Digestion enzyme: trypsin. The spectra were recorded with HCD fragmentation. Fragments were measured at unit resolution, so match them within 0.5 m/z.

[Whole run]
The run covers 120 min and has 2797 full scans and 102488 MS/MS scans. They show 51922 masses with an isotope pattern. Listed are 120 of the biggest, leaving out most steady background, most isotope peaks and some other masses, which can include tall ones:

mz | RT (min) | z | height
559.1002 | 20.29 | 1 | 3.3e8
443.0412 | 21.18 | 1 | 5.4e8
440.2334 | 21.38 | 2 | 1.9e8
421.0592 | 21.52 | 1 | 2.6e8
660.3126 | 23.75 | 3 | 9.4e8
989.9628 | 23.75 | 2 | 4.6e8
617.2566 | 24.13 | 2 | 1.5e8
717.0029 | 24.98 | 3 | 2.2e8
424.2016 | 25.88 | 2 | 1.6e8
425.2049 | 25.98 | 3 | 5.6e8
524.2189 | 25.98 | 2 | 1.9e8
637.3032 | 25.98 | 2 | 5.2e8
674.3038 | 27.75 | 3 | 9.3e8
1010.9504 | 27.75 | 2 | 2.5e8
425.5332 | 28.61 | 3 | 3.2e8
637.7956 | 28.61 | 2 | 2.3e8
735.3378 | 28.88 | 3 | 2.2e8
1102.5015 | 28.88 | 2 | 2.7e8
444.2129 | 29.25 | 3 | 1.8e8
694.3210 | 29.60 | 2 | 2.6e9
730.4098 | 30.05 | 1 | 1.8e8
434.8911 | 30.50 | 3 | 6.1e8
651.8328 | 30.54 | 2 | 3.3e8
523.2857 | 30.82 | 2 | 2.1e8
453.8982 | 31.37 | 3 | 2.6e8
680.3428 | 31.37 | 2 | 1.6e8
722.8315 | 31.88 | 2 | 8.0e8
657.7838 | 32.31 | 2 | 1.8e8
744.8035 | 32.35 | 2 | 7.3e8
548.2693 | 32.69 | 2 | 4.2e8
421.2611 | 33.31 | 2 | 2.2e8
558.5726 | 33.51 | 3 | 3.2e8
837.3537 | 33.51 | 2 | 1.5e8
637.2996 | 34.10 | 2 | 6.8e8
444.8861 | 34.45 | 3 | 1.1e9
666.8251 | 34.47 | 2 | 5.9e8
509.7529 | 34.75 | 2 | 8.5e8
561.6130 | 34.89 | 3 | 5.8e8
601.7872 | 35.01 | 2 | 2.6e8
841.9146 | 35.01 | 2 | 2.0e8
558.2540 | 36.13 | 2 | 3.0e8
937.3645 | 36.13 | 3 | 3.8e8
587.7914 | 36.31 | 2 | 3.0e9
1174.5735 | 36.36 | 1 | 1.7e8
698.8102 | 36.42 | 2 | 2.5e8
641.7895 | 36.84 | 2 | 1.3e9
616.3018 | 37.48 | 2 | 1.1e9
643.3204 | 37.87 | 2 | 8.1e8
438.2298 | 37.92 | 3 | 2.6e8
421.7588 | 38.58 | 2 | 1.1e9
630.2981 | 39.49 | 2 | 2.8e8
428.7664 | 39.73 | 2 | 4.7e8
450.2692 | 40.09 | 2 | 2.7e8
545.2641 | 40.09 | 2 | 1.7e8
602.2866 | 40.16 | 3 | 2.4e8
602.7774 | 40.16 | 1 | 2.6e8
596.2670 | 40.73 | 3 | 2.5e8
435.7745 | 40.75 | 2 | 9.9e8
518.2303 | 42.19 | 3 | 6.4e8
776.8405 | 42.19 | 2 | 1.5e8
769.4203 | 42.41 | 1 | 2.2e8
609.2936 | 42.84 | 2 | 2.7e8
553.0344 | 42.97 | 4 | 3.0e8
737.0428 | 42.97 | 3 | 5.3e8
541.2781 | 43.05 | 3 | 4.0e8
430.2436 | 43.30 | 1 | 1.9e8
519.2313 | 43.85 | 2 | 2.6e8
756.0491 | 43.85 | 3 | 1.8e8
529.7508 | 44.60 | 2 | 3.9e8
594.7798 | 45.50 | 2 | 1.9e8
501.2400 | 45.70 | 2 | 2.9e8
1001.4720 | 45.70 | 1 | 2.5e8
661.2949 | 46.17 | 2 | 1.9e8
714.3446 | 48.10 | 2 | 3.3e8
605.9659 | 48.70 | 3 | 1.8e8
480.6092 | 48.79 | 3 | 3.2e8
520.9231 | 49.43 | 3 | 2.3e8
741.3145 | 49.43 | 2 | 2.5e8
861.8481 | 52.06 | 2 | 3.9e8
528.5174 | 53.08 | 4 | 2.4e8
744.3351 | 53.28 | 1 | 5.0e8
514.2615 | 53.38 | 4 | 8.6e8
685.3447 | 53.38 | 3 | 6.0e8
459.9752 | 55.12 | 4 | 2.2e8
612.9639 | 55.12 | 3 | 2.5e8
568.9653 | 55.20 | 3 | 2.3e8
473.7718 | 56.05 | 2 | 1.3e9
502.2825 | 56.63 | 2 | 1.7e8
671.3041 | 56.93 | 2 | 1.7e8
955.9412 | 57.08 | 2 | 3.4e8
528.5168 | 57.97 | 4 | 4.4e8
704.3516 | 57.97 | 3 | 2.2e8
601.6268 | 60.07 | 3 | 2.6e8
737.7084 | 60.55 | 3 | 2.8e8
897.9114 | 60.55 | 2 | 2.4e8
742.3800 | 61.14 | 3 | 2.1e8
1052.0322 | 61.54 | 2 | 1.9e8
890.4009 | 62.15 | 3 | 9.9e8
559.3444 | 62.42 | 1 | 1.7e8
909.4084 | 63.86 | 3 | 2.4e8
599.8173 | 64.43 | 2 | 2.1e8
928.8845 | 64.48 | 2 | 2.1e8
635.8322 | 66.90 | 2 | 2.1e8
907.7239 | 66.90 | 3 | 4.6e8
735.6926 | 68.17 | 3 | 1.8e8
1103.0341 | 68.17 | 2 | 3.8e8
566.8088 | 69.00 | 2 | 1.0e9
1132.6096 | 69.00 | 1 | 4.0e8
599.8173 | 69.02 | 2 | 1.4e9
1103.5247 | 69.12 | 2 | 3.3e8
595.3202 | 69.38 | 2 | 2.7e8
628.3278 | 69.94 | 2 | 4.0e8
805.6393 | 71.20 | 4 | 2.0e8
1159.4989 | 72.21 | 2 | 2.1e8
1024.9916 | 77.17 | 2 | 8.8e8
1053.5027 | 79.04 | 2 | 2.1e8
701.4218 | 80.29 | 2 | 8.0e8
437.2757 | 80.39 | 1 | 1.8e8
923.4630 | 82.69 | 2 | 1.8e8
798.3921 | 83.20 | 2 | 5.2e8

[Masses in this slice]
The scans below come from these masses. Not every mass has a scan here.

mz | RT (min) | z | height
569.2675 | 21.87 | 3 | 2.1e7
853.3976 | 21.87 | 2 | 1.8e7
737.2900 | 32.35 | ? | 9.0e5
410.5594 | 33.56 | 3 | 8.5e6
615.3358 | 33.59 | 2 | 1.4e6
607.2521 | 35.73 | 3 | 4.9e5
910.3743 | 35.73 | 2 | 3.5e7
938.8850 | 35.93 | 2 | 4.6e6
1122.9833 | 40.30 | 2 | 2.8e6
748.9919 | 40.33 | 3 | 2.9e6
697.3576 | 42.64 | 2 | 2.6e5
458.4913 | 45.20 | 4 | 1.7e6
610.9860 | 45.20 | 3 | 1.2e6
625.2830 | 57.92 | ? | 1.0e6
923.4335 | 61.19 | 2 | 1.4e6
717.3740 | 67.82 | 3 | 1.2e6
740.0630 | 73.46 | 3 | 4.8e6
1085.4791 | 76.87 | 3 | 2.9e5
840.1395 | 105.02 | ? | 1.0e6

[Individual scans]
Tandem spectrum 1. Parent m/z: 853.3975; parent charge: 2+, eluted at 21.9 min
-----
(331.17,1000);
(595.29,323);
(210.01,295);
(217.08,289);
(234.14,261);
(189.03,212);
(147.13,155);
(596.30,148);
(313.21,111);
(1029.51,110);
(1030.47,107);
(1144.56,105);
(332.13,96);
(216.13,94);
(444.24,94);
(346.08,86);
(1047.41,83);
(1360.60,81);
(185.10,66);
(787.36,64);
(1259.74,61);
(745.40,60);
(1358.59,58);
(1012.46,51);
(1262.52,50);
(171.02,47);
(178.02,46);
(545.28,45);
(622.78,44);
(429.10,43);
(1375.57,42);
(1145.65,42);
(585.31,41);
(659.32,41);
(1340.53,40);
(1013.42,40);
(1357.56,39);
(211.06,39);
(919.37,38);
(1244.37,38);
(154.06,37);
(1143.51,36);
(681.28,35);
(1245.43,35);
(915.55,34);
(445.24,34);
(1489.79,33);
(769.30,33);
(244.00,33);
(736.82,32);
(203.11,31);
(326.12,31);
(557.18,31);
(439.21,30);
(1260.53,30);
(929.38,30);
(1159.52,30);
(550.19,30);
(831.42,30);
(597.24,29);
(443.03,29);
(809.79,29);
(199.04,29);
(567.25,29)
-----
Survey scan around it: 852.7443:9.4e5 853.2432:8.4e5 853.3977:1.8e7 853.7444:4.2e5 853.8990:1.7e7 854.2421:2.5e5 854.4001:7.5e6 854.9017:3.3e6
Fragment annotation:
y1: 147.13
y2: 234.14
y3: 331.17
y4: 444.24
y5: 545.28
y6: 659.32
y7: 787.36
y8: 915.55
y9: 1029.51
y10: 1144.56
y11: 1259.74
y12: 1360.60
y13: 1489.79
y13²⁺: 745.40
y14²⁺: 809.79
b2: 217.08
b3: 346.08
b8: 919.37
b9: 1047.41
b11: 1262.52
b12: 1375.57
y2-H2O: 216.13
y3-H2O: 313.21
y7-H2O: 769.30
y9-NH3: 1012.46
b2-H2O: 199.04
b4-H2O: 429.10
b10-H2O: 1143.51
b12-H2O: 1357.56
b12-NH3: 1358.59
a2: 189.03
y4 13C: 445.24
y9-NH3 13C: 1013.42
y10 13C: 1145.65
Putative peptide: SEETDDNKQNTLPSK - 99%

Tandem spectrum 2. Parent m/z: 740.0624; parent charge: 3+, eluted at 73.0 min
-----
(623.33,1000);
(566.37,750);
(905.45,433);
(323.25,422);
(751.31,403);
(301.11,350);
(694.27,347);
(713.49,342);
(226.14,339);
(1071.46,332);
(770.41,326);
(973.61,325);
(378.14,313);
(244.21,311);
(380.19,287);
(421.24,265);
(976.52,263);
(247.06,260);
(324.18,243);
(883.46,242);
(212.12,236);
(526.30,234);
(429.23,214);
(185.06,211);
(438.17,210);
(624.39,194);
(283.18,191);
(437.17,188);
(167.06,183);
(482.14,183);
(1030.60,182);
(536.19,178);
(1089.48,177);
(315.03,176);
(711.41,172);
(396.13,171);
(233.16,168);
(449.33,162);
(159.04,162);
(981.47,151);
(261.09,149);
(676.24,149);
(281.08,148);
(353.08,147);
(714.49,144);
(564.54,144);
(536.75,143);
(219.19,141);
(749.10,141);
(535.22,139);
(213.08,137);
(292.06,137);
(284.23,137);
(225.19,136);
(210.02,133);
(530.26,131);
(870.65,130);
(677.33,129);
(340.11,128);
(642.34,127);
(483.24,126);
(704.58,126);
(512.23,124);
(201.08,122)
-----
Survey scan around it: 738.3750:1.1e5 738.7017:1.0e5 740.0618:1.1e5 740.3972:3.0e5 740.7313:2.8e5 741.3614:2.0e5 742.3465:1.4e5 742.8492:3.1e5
Fragment annotation:
y2: 301.11
y3: 429.23
y4: 526.30
y5: 623.33
y6: 770.41
y7: 883.46
y8: 1030.60
y18²⁺: 981.47
b6: 694.27
b9: 905.45
b11: 1089.48
b6-H2O: 676.24
b11-H2O: 1071.46
b11-H2O²⁺: 536.19
y5 13C: 624.39
Putative peptide: C[Carbamidomethyl]PPPELPGGPSVFIFPPKPK[Carbamidomethyl] - 55% / C[Carbamidomethyl]PPPELPGGPSVFIFPPK[Carbamidomethyl]PK - 10%
The fragments leave the site open.

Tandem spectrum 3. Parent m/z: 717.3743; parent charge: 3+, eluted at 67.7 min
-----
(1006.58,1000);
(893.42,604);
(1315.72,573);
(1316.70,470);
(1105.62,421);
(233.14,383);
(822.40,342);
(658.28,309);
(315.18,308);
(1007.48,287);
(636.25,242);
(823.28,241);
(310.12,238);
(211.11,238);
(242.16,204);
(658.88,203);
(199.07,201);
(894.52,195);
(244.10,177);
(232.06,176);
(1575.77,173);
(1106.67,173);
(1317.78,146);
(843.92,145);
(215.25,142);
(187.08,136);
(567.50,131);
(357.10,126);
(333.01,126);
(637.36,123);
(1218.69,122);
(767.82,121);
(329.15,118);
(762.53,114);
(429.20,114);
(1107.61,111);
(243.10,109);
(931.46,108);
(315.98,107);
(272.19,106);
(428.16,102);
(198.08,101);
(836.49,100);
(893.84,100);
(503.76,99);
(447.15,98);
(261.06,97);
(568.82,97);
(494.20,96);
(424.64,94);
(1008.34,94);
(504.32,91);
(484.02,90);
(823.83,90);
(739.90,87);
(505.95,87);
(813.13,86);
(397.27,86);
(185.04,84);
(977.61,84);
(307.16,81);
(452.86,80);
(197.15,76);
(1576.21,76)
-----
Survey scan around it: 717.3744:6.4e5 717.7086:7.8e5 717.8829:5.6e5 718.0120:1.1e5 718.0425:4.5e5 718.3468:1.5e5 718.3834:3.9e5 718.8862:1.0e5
Fragment annotation:
y2: 272.19
y5: 636.25
y7: 822.40
y8: 893.42
y9: 1006.58
y9²⁺: 503.76
y10: 1105.62
y11: 1218.69
y12: 1315.72
y12²⁺: 658.28
y13²⁺: 739.90
y14: 1575.77
b2: 232.06
b3: 333.01
y15-H2O²⁺: 843.92
b3-H2O: 315.18
b4-H2O: 428.16
b17-NH3²⁺ or b17-H2O²⁺: 931.46
y5 13C: 637.36
y9 13C: 1007.48
y10 13C: 1106.67
y12 13C: 1316.70
Putative peptide: AC[Carbamidomethyl]TLEPYPLVIAGEHNIPR - 99%

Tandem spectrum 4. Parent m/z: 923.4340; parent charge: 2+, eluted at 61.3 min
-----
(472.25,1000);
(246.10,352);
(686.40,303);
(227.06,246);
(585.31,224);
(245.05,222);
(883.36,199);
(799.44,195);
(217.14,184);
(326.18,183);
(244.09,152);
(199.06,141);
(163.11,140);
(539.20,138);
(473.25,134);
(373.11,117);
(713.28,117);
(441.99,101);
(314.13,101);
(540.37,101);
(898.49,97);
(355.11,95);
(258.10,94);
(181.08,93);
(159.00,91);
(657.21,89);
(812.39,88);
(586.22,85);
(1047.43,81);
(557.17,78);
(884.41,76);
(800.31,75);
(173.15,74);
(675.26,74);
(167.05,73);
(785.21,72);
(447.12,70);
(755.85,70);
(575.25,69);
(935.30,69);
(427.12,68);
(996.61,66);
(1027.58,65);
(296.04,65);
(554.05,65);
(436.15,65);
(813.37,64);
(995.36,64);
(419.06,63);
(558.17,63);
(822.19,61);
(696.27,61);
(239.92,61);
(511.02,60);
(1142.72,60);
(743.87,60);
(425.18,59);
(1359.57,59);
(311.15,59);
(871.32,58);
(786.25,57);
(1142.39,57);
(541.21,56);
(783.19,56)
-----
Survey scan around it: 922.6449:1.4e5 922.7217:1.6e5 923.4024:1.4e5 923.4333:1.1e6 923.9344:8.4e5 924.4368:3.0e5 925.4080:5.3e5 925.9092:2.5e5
Fragment annotation:
y2: 246.10
y4: 472.25
y5: 585.31
y6: 686.40
y7: 799.44
y8: 898.49
y9: 1027.58
y10: 1142.72
b2: 245.05
b3: 373.11
b5: 575.25
b9: 1047.43
b2-H2O: 227.06
b3-H2O: 355.11
b5-H2O: 557.17
b10-H2O: 1142.39
a2: 217.14
y4 13C: 473.25
y5 13C: 586.22
y7 13C: 800.31
Putative peptide: DEQDSEDEVLTLPEVK - 99%

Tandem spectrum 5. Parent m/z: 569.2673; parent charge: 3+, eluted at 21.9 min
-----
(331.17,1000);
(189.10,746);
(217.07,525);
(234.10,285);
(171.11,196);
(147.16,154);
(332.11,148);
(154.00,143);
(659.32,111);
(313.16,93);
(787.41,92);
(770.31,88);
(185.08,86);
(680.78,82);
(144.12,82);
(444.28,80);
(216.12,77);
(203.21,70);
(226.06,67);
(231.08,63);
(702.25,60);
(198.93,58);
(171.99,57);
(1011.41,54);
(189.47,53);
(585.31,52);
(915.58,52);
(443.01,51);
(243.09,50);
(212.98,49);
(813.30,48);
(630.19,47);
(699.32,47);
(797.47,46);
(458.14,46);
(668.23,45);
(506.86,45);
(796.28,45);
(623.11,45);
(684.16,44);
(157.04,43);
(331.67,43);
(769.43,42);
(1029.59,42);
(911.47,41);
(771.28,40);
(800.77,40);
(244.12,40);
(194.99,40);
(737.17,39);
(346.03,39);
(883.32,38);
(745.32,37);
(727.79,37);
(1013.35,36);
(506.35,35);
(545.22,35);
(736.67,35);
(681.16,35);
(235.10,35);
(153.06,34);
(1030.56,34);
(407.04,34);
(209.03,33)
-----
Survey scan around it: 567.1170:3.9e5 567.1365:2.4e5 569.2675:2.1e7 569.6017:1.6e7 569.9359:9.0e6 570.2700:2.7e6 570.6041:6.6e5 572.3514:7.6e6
Same neutral mass as scan 1, at another charge and at about the same time. Shared peaks include scan 1's y3, y4, y5, y6, y7, y8, y9 and y13²⁺.
Fragment annotation:
y1: 147.16
y2: 234.10
y3: 331.17
y4: 444.28
y5: 545.22
y6: 659.32
y7: 787.41
y8: 915.58
y9: 1029.59
y12²⁺: 680.78
y13²⁺: 745.32
b2: 217.07
b3: 346.03
y2-H2O: 216.12
y3-H2O: 313.16
y7-H2O: 769.43
y7-NH3: 770.31
a2: 189.10
y9 13C: 1030.56
Putative peptide: SEETDDNKQNTLPSK - 99%

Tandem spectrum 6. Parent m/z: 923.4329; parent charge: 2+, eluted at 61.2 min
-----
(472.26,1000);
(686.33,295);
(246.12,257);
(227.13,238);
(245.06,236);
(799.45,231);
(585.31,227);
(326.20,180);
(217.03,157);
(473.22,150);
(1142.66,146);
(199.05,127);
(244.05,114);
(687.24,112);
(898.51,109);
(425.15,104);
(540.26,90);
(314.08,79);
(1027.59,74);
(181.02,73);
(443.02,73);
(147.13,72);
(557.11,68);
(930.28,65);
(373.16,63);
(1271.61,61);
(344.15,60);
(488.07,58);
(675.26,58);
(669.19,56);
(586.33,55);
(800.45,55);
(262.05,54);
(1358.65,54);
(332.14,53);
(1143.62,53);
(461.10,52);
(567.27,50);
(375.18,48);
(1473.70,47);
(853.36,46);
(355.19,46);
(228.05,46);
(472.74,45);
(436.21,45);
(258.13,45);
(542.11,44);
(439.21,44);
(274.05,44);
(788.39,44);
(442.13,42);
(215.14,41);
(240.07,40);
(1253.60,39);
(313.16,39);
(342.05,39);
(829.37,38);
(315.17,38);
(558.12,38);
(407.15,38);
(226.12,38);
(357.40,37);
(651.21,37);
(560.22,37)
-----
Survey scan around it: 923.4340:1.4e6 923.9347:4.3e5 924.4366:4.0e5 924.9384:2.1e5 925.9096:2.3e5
The same precursor as scan 4 and at about the same time. Recurring here: that scan's y2, y4, y5, y6, y7, y8, y9 and y10.
Fragment annotation:
y1: 147.13
y2: 246.12
y3: 375.18
y4: 472.26
y5: 585.31
y6: 686.33
y7: 799.45
y8: 898.51
y9: 1027.59
y10: 1142.66
y11: 1271.61
y12: 1358.65
y13: 1473.70
b2: 245.06
b3: 373.16
b4: 488.07
y5-H2O: 567.27
y11-H2O: 1253.60
b2-H2O: 227.13
b3-H2O: 355.19
b5-H2O: 557.11
b8-H2O: 930.28
a2: 217.03
y5 13C: 586.33
y7 13C: 800.45
y10 13C: 1143.62
Putative peptide: DEQDSEDEVLTLPEVK - 99%

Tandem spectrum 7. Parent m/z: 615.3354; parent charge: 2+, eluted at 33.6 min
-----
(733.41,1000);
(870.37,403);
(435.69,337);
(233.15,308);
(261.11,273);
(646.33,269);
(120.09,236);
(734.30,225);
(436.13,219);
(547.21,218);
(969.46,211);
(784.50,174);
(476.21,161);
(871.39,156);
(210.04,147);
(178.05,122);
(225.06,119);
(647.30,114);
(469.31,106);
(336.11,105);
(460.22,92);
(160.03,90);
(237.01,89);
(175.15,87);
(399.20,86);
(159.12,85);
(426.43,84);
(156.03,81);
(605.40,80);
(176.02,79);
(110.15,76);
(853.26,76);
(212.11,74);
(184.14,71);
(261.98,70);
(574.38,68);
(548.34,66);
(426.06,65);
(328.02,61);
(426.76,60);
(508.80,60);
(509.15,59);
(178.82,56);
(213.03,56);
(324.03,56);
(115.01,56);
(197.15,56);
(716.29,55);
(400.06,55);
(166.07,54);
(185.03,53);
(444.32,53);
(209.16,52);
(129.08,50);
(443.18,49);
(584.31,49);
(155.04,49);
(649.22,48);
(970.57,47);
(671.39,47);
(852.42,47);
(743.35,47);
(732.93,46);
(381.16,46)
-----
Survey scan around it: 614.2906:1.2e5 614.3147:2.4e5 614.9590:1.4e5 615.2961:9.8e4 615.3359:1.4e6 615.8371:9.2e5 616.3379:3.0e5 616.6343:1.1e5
Fragment annotation:
y1: 175.15
y4: 460.22
y5: 547.21
y6: 646.33
y7: 733.41
y8: 870.37
y8²⁺: 435.69
y9: 969.46
b2: 261.11
b5: 584.31
y4-NH3: 443.18
y7-NH3: 716.29
y8-H2O: 852.42
y9-H2O²⁺: 476.21
a2: 233.15
a4: 469.31
Imm-H: 110.15
Imm-F: 120.09
y5 13C: 548.34
y6 13C: 647.30
y7 13C: 734.30
y8 13C: 871.39
y9 13C: 970.57
Putative peptide: IFVHSVSPSTR - 99%

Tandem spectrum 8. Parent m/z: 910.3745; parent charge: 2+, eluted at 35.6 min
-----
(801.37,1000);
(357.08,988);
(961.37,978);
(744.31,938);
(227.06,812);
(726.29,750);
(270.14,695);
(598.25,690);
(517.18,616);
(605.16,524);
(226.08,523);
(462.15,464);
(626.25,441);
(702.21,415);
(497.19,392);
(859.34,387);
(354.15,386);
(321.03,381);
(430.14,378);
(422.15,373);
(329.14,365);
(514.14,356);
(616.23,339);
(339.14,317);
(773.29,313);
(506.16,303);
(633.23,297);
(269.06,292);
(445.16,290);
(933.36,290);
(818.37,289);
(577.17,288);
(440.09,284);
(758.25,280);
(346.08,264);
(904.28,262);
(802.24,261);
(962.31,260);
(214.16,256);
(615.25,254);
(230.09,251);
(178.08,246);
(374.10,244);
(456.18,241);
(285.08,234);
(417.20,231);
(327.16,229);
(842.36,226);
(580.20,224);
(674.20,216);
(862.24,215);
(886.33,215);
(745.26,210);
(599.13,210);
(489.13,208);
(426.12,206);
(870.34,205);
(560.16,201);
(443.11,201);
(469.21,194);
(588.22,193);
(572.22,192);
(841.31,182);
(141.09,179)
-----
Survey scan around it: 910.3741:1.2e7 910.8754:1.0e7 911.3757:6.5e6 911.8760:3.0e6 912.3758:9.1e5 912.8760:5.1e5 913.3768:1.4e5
Fragment annotation:
y9: 859.34
b3: 214.16
b4: 285.08
b5: 445.16
b6: 605.16
b7: 702.21
b8: 801.37
b9: 961.37
y2-H2O: 226.08
y3-H2O: 327.16
y6-H2O: 572.22
y9-H2O: 841.31
y9-NH3: 842.36
a5: 417.20
a6: 577.17
a7: 674.20
a8: 773.29
a9: 933.36
b8 13C: 802.24
b9 13C: 962.31
Putative peptide: VGGAC[Carbamidomethyl]C[Carbamidomethyl]PVC[Carbamidomethyl]PGDSTGTQP - 90%

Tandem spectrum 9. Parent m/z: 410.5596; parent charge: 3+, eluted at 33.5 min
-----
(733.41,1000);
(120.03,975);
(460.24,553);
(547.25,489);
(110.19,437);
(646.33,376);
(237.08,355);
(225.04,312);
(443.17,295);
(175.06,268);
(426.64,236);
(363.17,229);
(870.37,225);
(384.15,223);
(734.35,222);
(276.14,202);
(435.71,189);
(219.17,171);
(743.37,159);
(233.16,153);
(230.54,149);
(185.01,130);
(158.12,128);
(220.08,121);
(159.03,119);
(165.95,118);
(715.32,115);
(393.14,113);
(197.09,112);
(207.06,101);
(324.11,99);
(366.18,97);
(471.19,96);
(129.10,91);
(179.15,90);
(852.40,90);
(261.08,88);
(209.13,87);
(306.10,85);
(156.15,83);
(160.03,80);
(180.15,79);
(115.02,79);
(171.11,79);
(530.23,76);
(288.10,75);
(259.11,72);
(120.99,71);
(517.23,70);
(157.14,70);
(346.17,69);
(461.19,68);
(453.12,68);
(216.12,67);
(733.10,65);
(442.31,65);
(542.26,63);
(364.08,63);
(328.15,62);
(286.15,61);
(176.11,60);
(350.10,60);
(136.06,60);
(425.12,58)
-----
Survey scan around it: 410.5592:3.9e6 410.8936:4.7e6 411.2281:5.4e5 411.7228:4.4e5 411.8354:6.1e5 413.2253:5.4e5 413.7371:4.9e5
The same neutral mass as scan 7, at another charge and at about the same time. Shared peaks include scan 7's b2, y1, y4, y5, y6, y7, y8 and y8²⁺.
Fragment annotation:
y1: 175.06
y2: 276.14
y3: 363.17
y4: 460.24
y5: 547.25
y6: 646.33
y7: 733.41
y8: 870.37
y8²⁺: 435.71
b2: 261.08
y2-NH3: 259.11
y3-NH3: 346.17
y4-H2O: 442.31
y4-NH3: 443.17
y5-NH3: 530.23
y7-H2O: 715.32
y8-H2O: 852.40
a2: 233.16
y6²⁺ or y9³⁺: 324.11
Imm-H: 110.19
Imm-F: 120.03
y3 13C: 364.08
y4 13C: 461.19
y7 13C: 734.35
Putative peptide: IFVHSVSPSTR - 99%

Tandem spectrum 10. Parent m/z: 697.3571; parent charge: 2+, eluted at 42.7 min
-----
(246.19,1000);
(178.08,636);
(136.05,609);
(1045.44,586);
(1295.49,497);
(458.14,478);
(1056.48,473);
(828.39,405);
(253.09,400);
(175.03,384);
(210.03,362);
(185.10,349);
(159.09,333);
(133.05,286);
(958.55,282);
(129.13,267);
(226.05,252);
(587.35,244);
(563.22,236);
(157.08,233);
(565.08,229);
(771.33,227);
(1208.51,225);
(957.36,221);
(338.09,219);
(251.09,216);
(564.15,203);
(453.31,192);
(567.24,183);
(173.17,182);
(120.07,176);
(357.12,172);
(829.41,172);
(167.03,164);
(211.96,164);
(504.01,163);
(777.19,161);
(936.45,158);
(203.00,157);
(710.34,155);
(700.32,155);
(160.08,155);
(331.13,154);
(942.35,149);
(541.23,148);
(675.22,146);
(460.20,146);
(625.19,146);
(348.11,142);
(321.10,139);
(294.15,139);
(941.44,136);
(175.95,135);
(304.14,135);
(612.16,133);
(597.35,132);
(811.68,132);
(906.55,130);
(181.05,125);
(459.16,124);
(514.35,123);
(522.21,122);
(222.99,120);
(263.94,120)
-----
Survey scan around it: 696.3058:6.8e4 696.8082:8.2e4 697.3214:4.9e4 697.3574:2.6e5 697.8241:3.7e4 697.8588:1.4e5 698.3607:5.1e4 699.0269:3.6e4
Fragment annotation:
y1: 175.03
y2: 246.19
y4: 458.14
y5: 587.35
y6: 700.32
y7: 828.39
y8: 941.44
y9: 1056.48
y10²⁺: 597.35
b3: 338.09
b4: 453.31
b8: 936.45
y1-H2O: 157.08
a2: 173.17
y4 13C: 459.16
y7 13C: 829.41
Putative peptide: SLHDLQLEPDAR - 99%

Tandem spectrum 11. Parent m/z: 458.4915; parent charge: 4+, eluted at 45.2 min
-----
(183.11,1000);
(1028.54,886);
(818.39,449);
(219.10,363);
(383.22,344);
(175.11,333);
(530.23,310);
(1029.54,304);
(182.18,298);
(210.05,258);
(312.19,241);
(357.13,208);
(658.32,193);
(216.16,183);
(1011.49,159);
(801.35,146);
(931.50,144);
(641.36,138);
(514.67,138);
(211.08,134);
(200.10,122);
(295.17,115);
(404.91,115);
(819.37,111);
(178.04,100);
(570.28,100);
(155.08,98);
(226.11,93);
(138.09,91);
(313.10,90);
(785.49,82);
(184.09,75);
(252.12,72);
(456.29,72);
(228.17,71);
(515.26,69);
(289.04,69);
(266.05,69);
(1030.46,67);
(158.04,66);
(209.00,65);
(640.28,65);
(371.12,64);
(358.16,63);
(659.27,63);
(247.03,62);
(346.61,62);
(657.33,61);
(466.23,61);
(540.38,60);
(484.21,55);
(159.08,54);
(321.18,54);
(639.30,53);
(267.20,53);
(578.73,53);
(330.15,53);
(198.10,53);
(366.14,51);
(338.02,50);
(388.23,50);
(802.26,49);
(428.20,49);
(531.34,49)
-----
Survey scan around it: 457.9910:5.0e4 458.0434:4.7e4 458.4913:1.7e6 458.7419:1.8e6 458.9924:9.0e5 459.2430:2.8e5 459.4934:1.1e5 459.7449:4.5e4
Fragment annotation:
y1: 175.11
y2: 312.19
y3: 383.22
y4: 530.23
y5: 658.32
y6: 818.39
y7: 931.50
y7²⁺: 466.23
y8: 1028.54
y8²⁺: 514.67
b2: 228.17
y2-NH3: 295.17
y5-NH3: 641.36
y6-NH3: 801.35
y8-NH3: 1011.49
b2-H2O: 210.05
b3-H2O: 357.13
b4-H2O: 456.29
b5-H2O: 570.28
b6-H2O: 657.33
b7-H2O: 785.49
a2: 200.10
y4 13C: 531.34
y5 13C: 659.27
y6-NH3 13C: 802.26
y6 13C: 819.37
y8 13C: 1029.54
Putative peptide: QVFVNSKPIC[Carbamidomethyl]QFAHR - 99%

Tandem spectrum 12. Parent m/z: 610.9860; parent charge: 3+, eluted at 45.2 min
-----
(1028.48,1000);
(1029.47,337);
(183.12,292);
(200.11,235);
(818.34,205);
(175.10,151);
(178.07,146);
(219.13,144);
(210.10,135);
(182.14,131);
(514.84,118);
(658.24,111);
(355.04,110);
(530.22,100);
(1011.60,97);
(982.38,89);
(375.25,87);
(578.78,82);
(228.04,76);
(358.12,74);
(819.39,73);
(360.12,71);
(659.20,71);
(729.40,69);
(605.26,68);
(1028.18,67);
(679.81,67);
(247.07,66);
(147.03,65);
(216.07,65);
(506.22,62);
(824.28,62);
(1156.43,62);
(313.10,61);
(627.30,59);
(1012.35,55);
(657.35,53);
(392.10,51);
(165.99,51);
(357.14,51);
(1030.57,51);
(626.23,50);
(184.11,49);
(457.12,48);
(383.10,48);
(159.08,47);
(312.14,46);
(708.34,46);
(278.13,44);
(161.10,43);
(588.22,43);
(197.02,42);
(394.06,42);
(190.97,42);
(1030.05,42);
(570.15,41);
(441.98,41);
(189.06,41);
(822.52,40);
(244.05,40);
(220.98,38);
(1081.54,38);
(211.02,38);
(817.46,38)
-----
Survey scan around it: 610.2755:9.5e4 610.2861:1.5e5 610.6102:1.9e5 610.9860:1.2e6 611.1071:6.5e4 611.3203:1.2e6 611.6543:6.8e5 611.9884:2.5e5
The same neutral mass as scan 11, at another charge and at about the same time. Recurring here: scan 11's b2, y1, y2, y3, y4, y6, y8 and y8²⁺.
Fragment annotation:
y1: 175.10
y2: 312.14
y3: 383.10
y4: 530.22
y6: 818.34
y8: 1028.48
y8²⁺: 514.84
b2: 228.04
b3: 375.25
b5: 588.22
b2-H2O: 210.10
b3-H2O: 357.14
b3-NH3: 358.12
b6-H2O: 657.35
a2: 200.11
y5 or b6-NH3: 658.24
y6 13C: 819.39
y8 13C: 1029.47
Putative peptide: QVFVNSKPIC[Carbamidomethyl]QFAHR - 99%

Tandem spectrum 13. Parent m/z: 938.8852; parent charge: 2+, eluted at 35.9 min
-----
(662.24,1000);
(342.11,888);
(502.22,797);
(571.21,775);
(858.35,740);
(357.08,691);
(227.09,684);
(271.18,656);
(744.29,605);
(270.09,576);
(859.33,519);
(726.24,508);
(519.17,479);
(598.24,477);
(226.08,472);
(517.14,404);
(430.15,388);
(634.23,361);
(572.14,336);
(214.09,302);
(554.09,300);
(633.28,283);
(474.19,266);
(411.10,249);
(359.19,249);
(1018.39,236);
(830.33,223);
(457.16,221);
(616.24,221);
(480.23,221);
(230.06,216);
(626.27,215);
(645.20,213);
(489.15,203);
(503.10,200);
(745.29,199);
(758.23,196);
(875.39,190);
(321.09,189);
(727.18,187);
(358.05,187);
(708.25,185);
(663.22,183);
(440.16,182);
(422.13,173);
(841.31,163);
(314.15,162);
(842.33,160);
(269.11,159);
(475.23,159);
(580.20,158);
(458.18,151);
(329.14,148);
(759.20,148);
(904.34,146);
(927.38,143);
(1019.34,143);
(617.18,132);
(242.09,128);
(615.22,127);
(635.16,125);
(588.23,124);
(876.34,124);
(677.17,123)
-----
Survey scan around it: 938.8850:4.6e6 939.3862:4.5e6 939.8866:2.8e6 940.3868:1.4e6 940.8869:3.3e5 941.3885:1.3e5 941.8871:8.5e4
Against scan 8, the neutral mass is about 57.02 Da heavier. Recurring here: that scan's y9. Shifted by that mass: that scan's b3 to 271.18, b4 to 342.11, b5 to 502.22, b6 to 662.24, b8 to 858.35.
Fragment annotation:
y9: 859.33
b2: 214.09
b3: 271.18
b4: 342.11
b5: 502.22
b6: 662.24
b8: 858.35
b9: 1018.39
y2-H2O: 226.08
a4: 314.15
a5: 474.19
a6: 634.23
a8: 830.33
y9-H2O or b8-NH3: 841.31
b5 13C: 503.10
b6 13C: 663.22
Putative peptide: [Carbamidomethyl]-VGGAC[Carbamidomethyl]C[Carbamidomethyl]PVC[Carbamidomethyl]PGDSTGTQP - 75%

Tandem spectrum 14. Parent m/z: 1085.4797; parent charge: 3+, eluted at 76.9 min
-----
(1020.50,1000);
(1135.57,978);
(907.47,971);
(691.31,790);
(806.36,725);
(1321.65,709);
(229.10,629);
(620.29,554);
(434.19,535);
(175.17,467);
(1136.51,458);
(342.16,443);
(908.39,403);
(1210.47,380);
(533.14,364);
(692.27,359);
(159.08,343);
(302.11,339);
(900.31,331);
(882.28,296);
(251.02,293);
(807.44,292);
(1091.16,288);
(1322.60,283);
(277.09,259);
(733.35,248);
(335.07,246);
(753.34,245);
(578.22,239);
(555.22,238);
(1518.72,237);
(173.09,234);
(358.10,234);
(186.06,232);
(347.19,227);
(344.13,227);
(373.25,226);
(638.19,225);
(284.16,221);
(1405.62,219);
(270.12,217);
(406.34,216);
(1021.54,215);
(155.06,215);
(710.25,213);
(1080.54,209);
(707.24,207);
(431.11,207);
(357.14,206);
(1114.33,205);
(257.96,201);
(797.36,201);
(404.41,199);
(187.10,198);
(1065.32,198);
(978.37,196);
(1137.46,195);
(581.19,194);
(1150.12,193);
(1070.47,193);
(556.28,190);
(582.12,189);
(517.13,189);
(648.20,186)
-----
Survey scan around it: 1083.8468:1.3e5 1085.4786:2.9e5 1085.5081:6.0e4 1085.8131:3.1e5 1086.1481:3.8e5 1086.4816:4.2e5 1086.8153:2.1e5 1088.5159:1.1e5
Fragment annotation:
y1: 175.17
y2: 335.07
y3: 434.19
y4: 533.14
y5: 620.29
y6: 691.31
y7: 806.36
y8: 907.47
y9: 1020.50
y10: 1135.57
y11: 1321.65
y18²⁺: 1065.32
b2: 229.10
b3: 342.16
Imm-W: 159.08
y6 13C: 692.27
y7 13C: 807.44
y8 13C: 908.39
y9 13C: 1021.54
y10 13C: 1136.51
y11 13C: 1322.60
Putative peptide: VEIYYSGQWGTVC[Carbamidomethyl]ENM[Oxidation]WDLTDASVVC[Carbamidomethyl]R - 95%

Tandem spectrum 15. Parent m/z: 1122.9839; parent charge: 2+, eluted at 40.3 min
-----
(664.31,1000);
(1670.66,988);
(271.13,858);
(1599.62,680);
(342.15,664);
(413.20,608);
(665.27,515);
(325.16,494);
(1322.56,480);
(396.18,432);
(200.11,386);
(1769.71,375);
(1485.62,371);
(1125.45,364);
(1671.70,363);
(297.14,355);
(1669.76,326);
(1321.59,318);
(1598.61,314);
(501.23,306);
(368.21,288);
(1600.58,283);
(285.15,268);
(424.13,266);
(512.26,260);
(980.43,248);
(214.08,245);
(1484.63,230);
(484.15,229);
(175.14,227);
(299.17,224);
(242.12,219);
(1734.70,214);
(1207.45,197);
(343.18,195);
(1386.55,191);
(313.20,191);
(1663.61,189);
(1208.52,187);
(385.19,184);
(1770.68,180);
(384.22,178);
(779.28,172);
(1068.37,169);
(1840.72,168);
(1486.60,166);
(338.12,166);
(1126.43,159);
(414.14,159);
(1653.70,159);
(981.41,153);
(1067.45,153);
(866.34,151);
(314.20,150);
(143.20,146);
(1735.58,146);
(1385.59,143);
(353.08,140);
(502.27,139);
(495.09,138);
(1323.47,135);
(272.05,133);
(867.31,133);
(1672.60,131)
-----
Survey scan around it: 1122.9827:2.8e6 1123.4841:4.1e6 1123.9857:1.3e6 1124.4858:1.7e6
Fragment annotation:
y1: 175.14
y2: 338.12
y3: 501.23
y4: 664.31
y5: 779.28
y6: 866.34
y7: 980.43
y8: 1067.45
y11: 1385.59
b2: 143.20
b3: 271.13
b4: 342.15
b5: 413.20
b6: 512.26
b4-NH3: 325.16
b5-NH3: 396.18
b6-NH3: 495.09
a5: 385.19
y3-NH3 or a6: 484.15
b5 13C: 414.14
y3 13C: 502.27
y4 13C: 665.27
y7 13C: 981.41
Putative peptide: AAQAAVANYNM[Oxidation]GSNSDYYYR - 99%

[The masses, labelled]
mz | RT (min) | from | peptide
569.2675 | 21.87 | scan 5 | SEETDDNKQNTLPSK
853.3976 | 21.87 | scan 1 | SEETDDNKQNTLPSK
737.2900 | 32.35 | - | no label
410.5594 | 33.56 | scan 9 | IFVHSVSPSTR
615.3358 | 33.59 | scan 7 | IFVHSVSPSTR
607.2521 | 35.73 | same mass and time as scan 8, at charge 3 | VGGAC[Carbamidomethyl]C[Carbamidomethyl]PVC[Carbamidomethyl]PGDSTGTQP
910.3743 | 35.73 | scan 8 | VGGAC[Carbamidomethyl]C[Carbamidomethyl]PVC[Carbamidomethyl]PGDSTGTQP
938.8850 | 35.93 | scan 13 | [Carbamidomethyl]-VGGAC[Carbamidomethyl]C[Carbamidomethyl]PVC[Carbamidomethyl]PGDSTGTQP (uncertain)
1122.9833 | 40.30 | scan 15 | AAQAAVANYNM[Oxidation]GSNSDYYYR
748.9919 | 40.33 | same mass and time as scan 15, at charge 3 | AAQAAVANYNM[Oxidation]GSNSDYYYR
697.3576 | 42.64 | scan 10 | SLHDLQLEPDAR
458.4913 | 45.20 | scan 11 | QVFVNSKPIC[Carbamidomethyl]QFAHR
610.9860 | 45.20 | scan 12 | QVFVNSKPIC[Carbamidomethyl]QFAHR
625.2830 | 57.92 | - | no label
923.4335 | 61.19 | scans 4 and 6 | DEQDSEDEVLTLPEVK
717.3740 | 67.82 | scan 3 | AC[Carbamidomethyl]TLEPYPLVIAGEHNIPR
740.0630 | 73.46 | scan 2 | C[Carbamidomethyl]PPPELPGGPSVFIFPPKPK[Carbamidomethyl] (uncertain)
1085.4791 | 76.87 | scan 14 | VEIYYSGQWGTVC[Carbamidomethyl]ENM[Oxidation]WDLTDASVVC[Carbamidomethyl]R
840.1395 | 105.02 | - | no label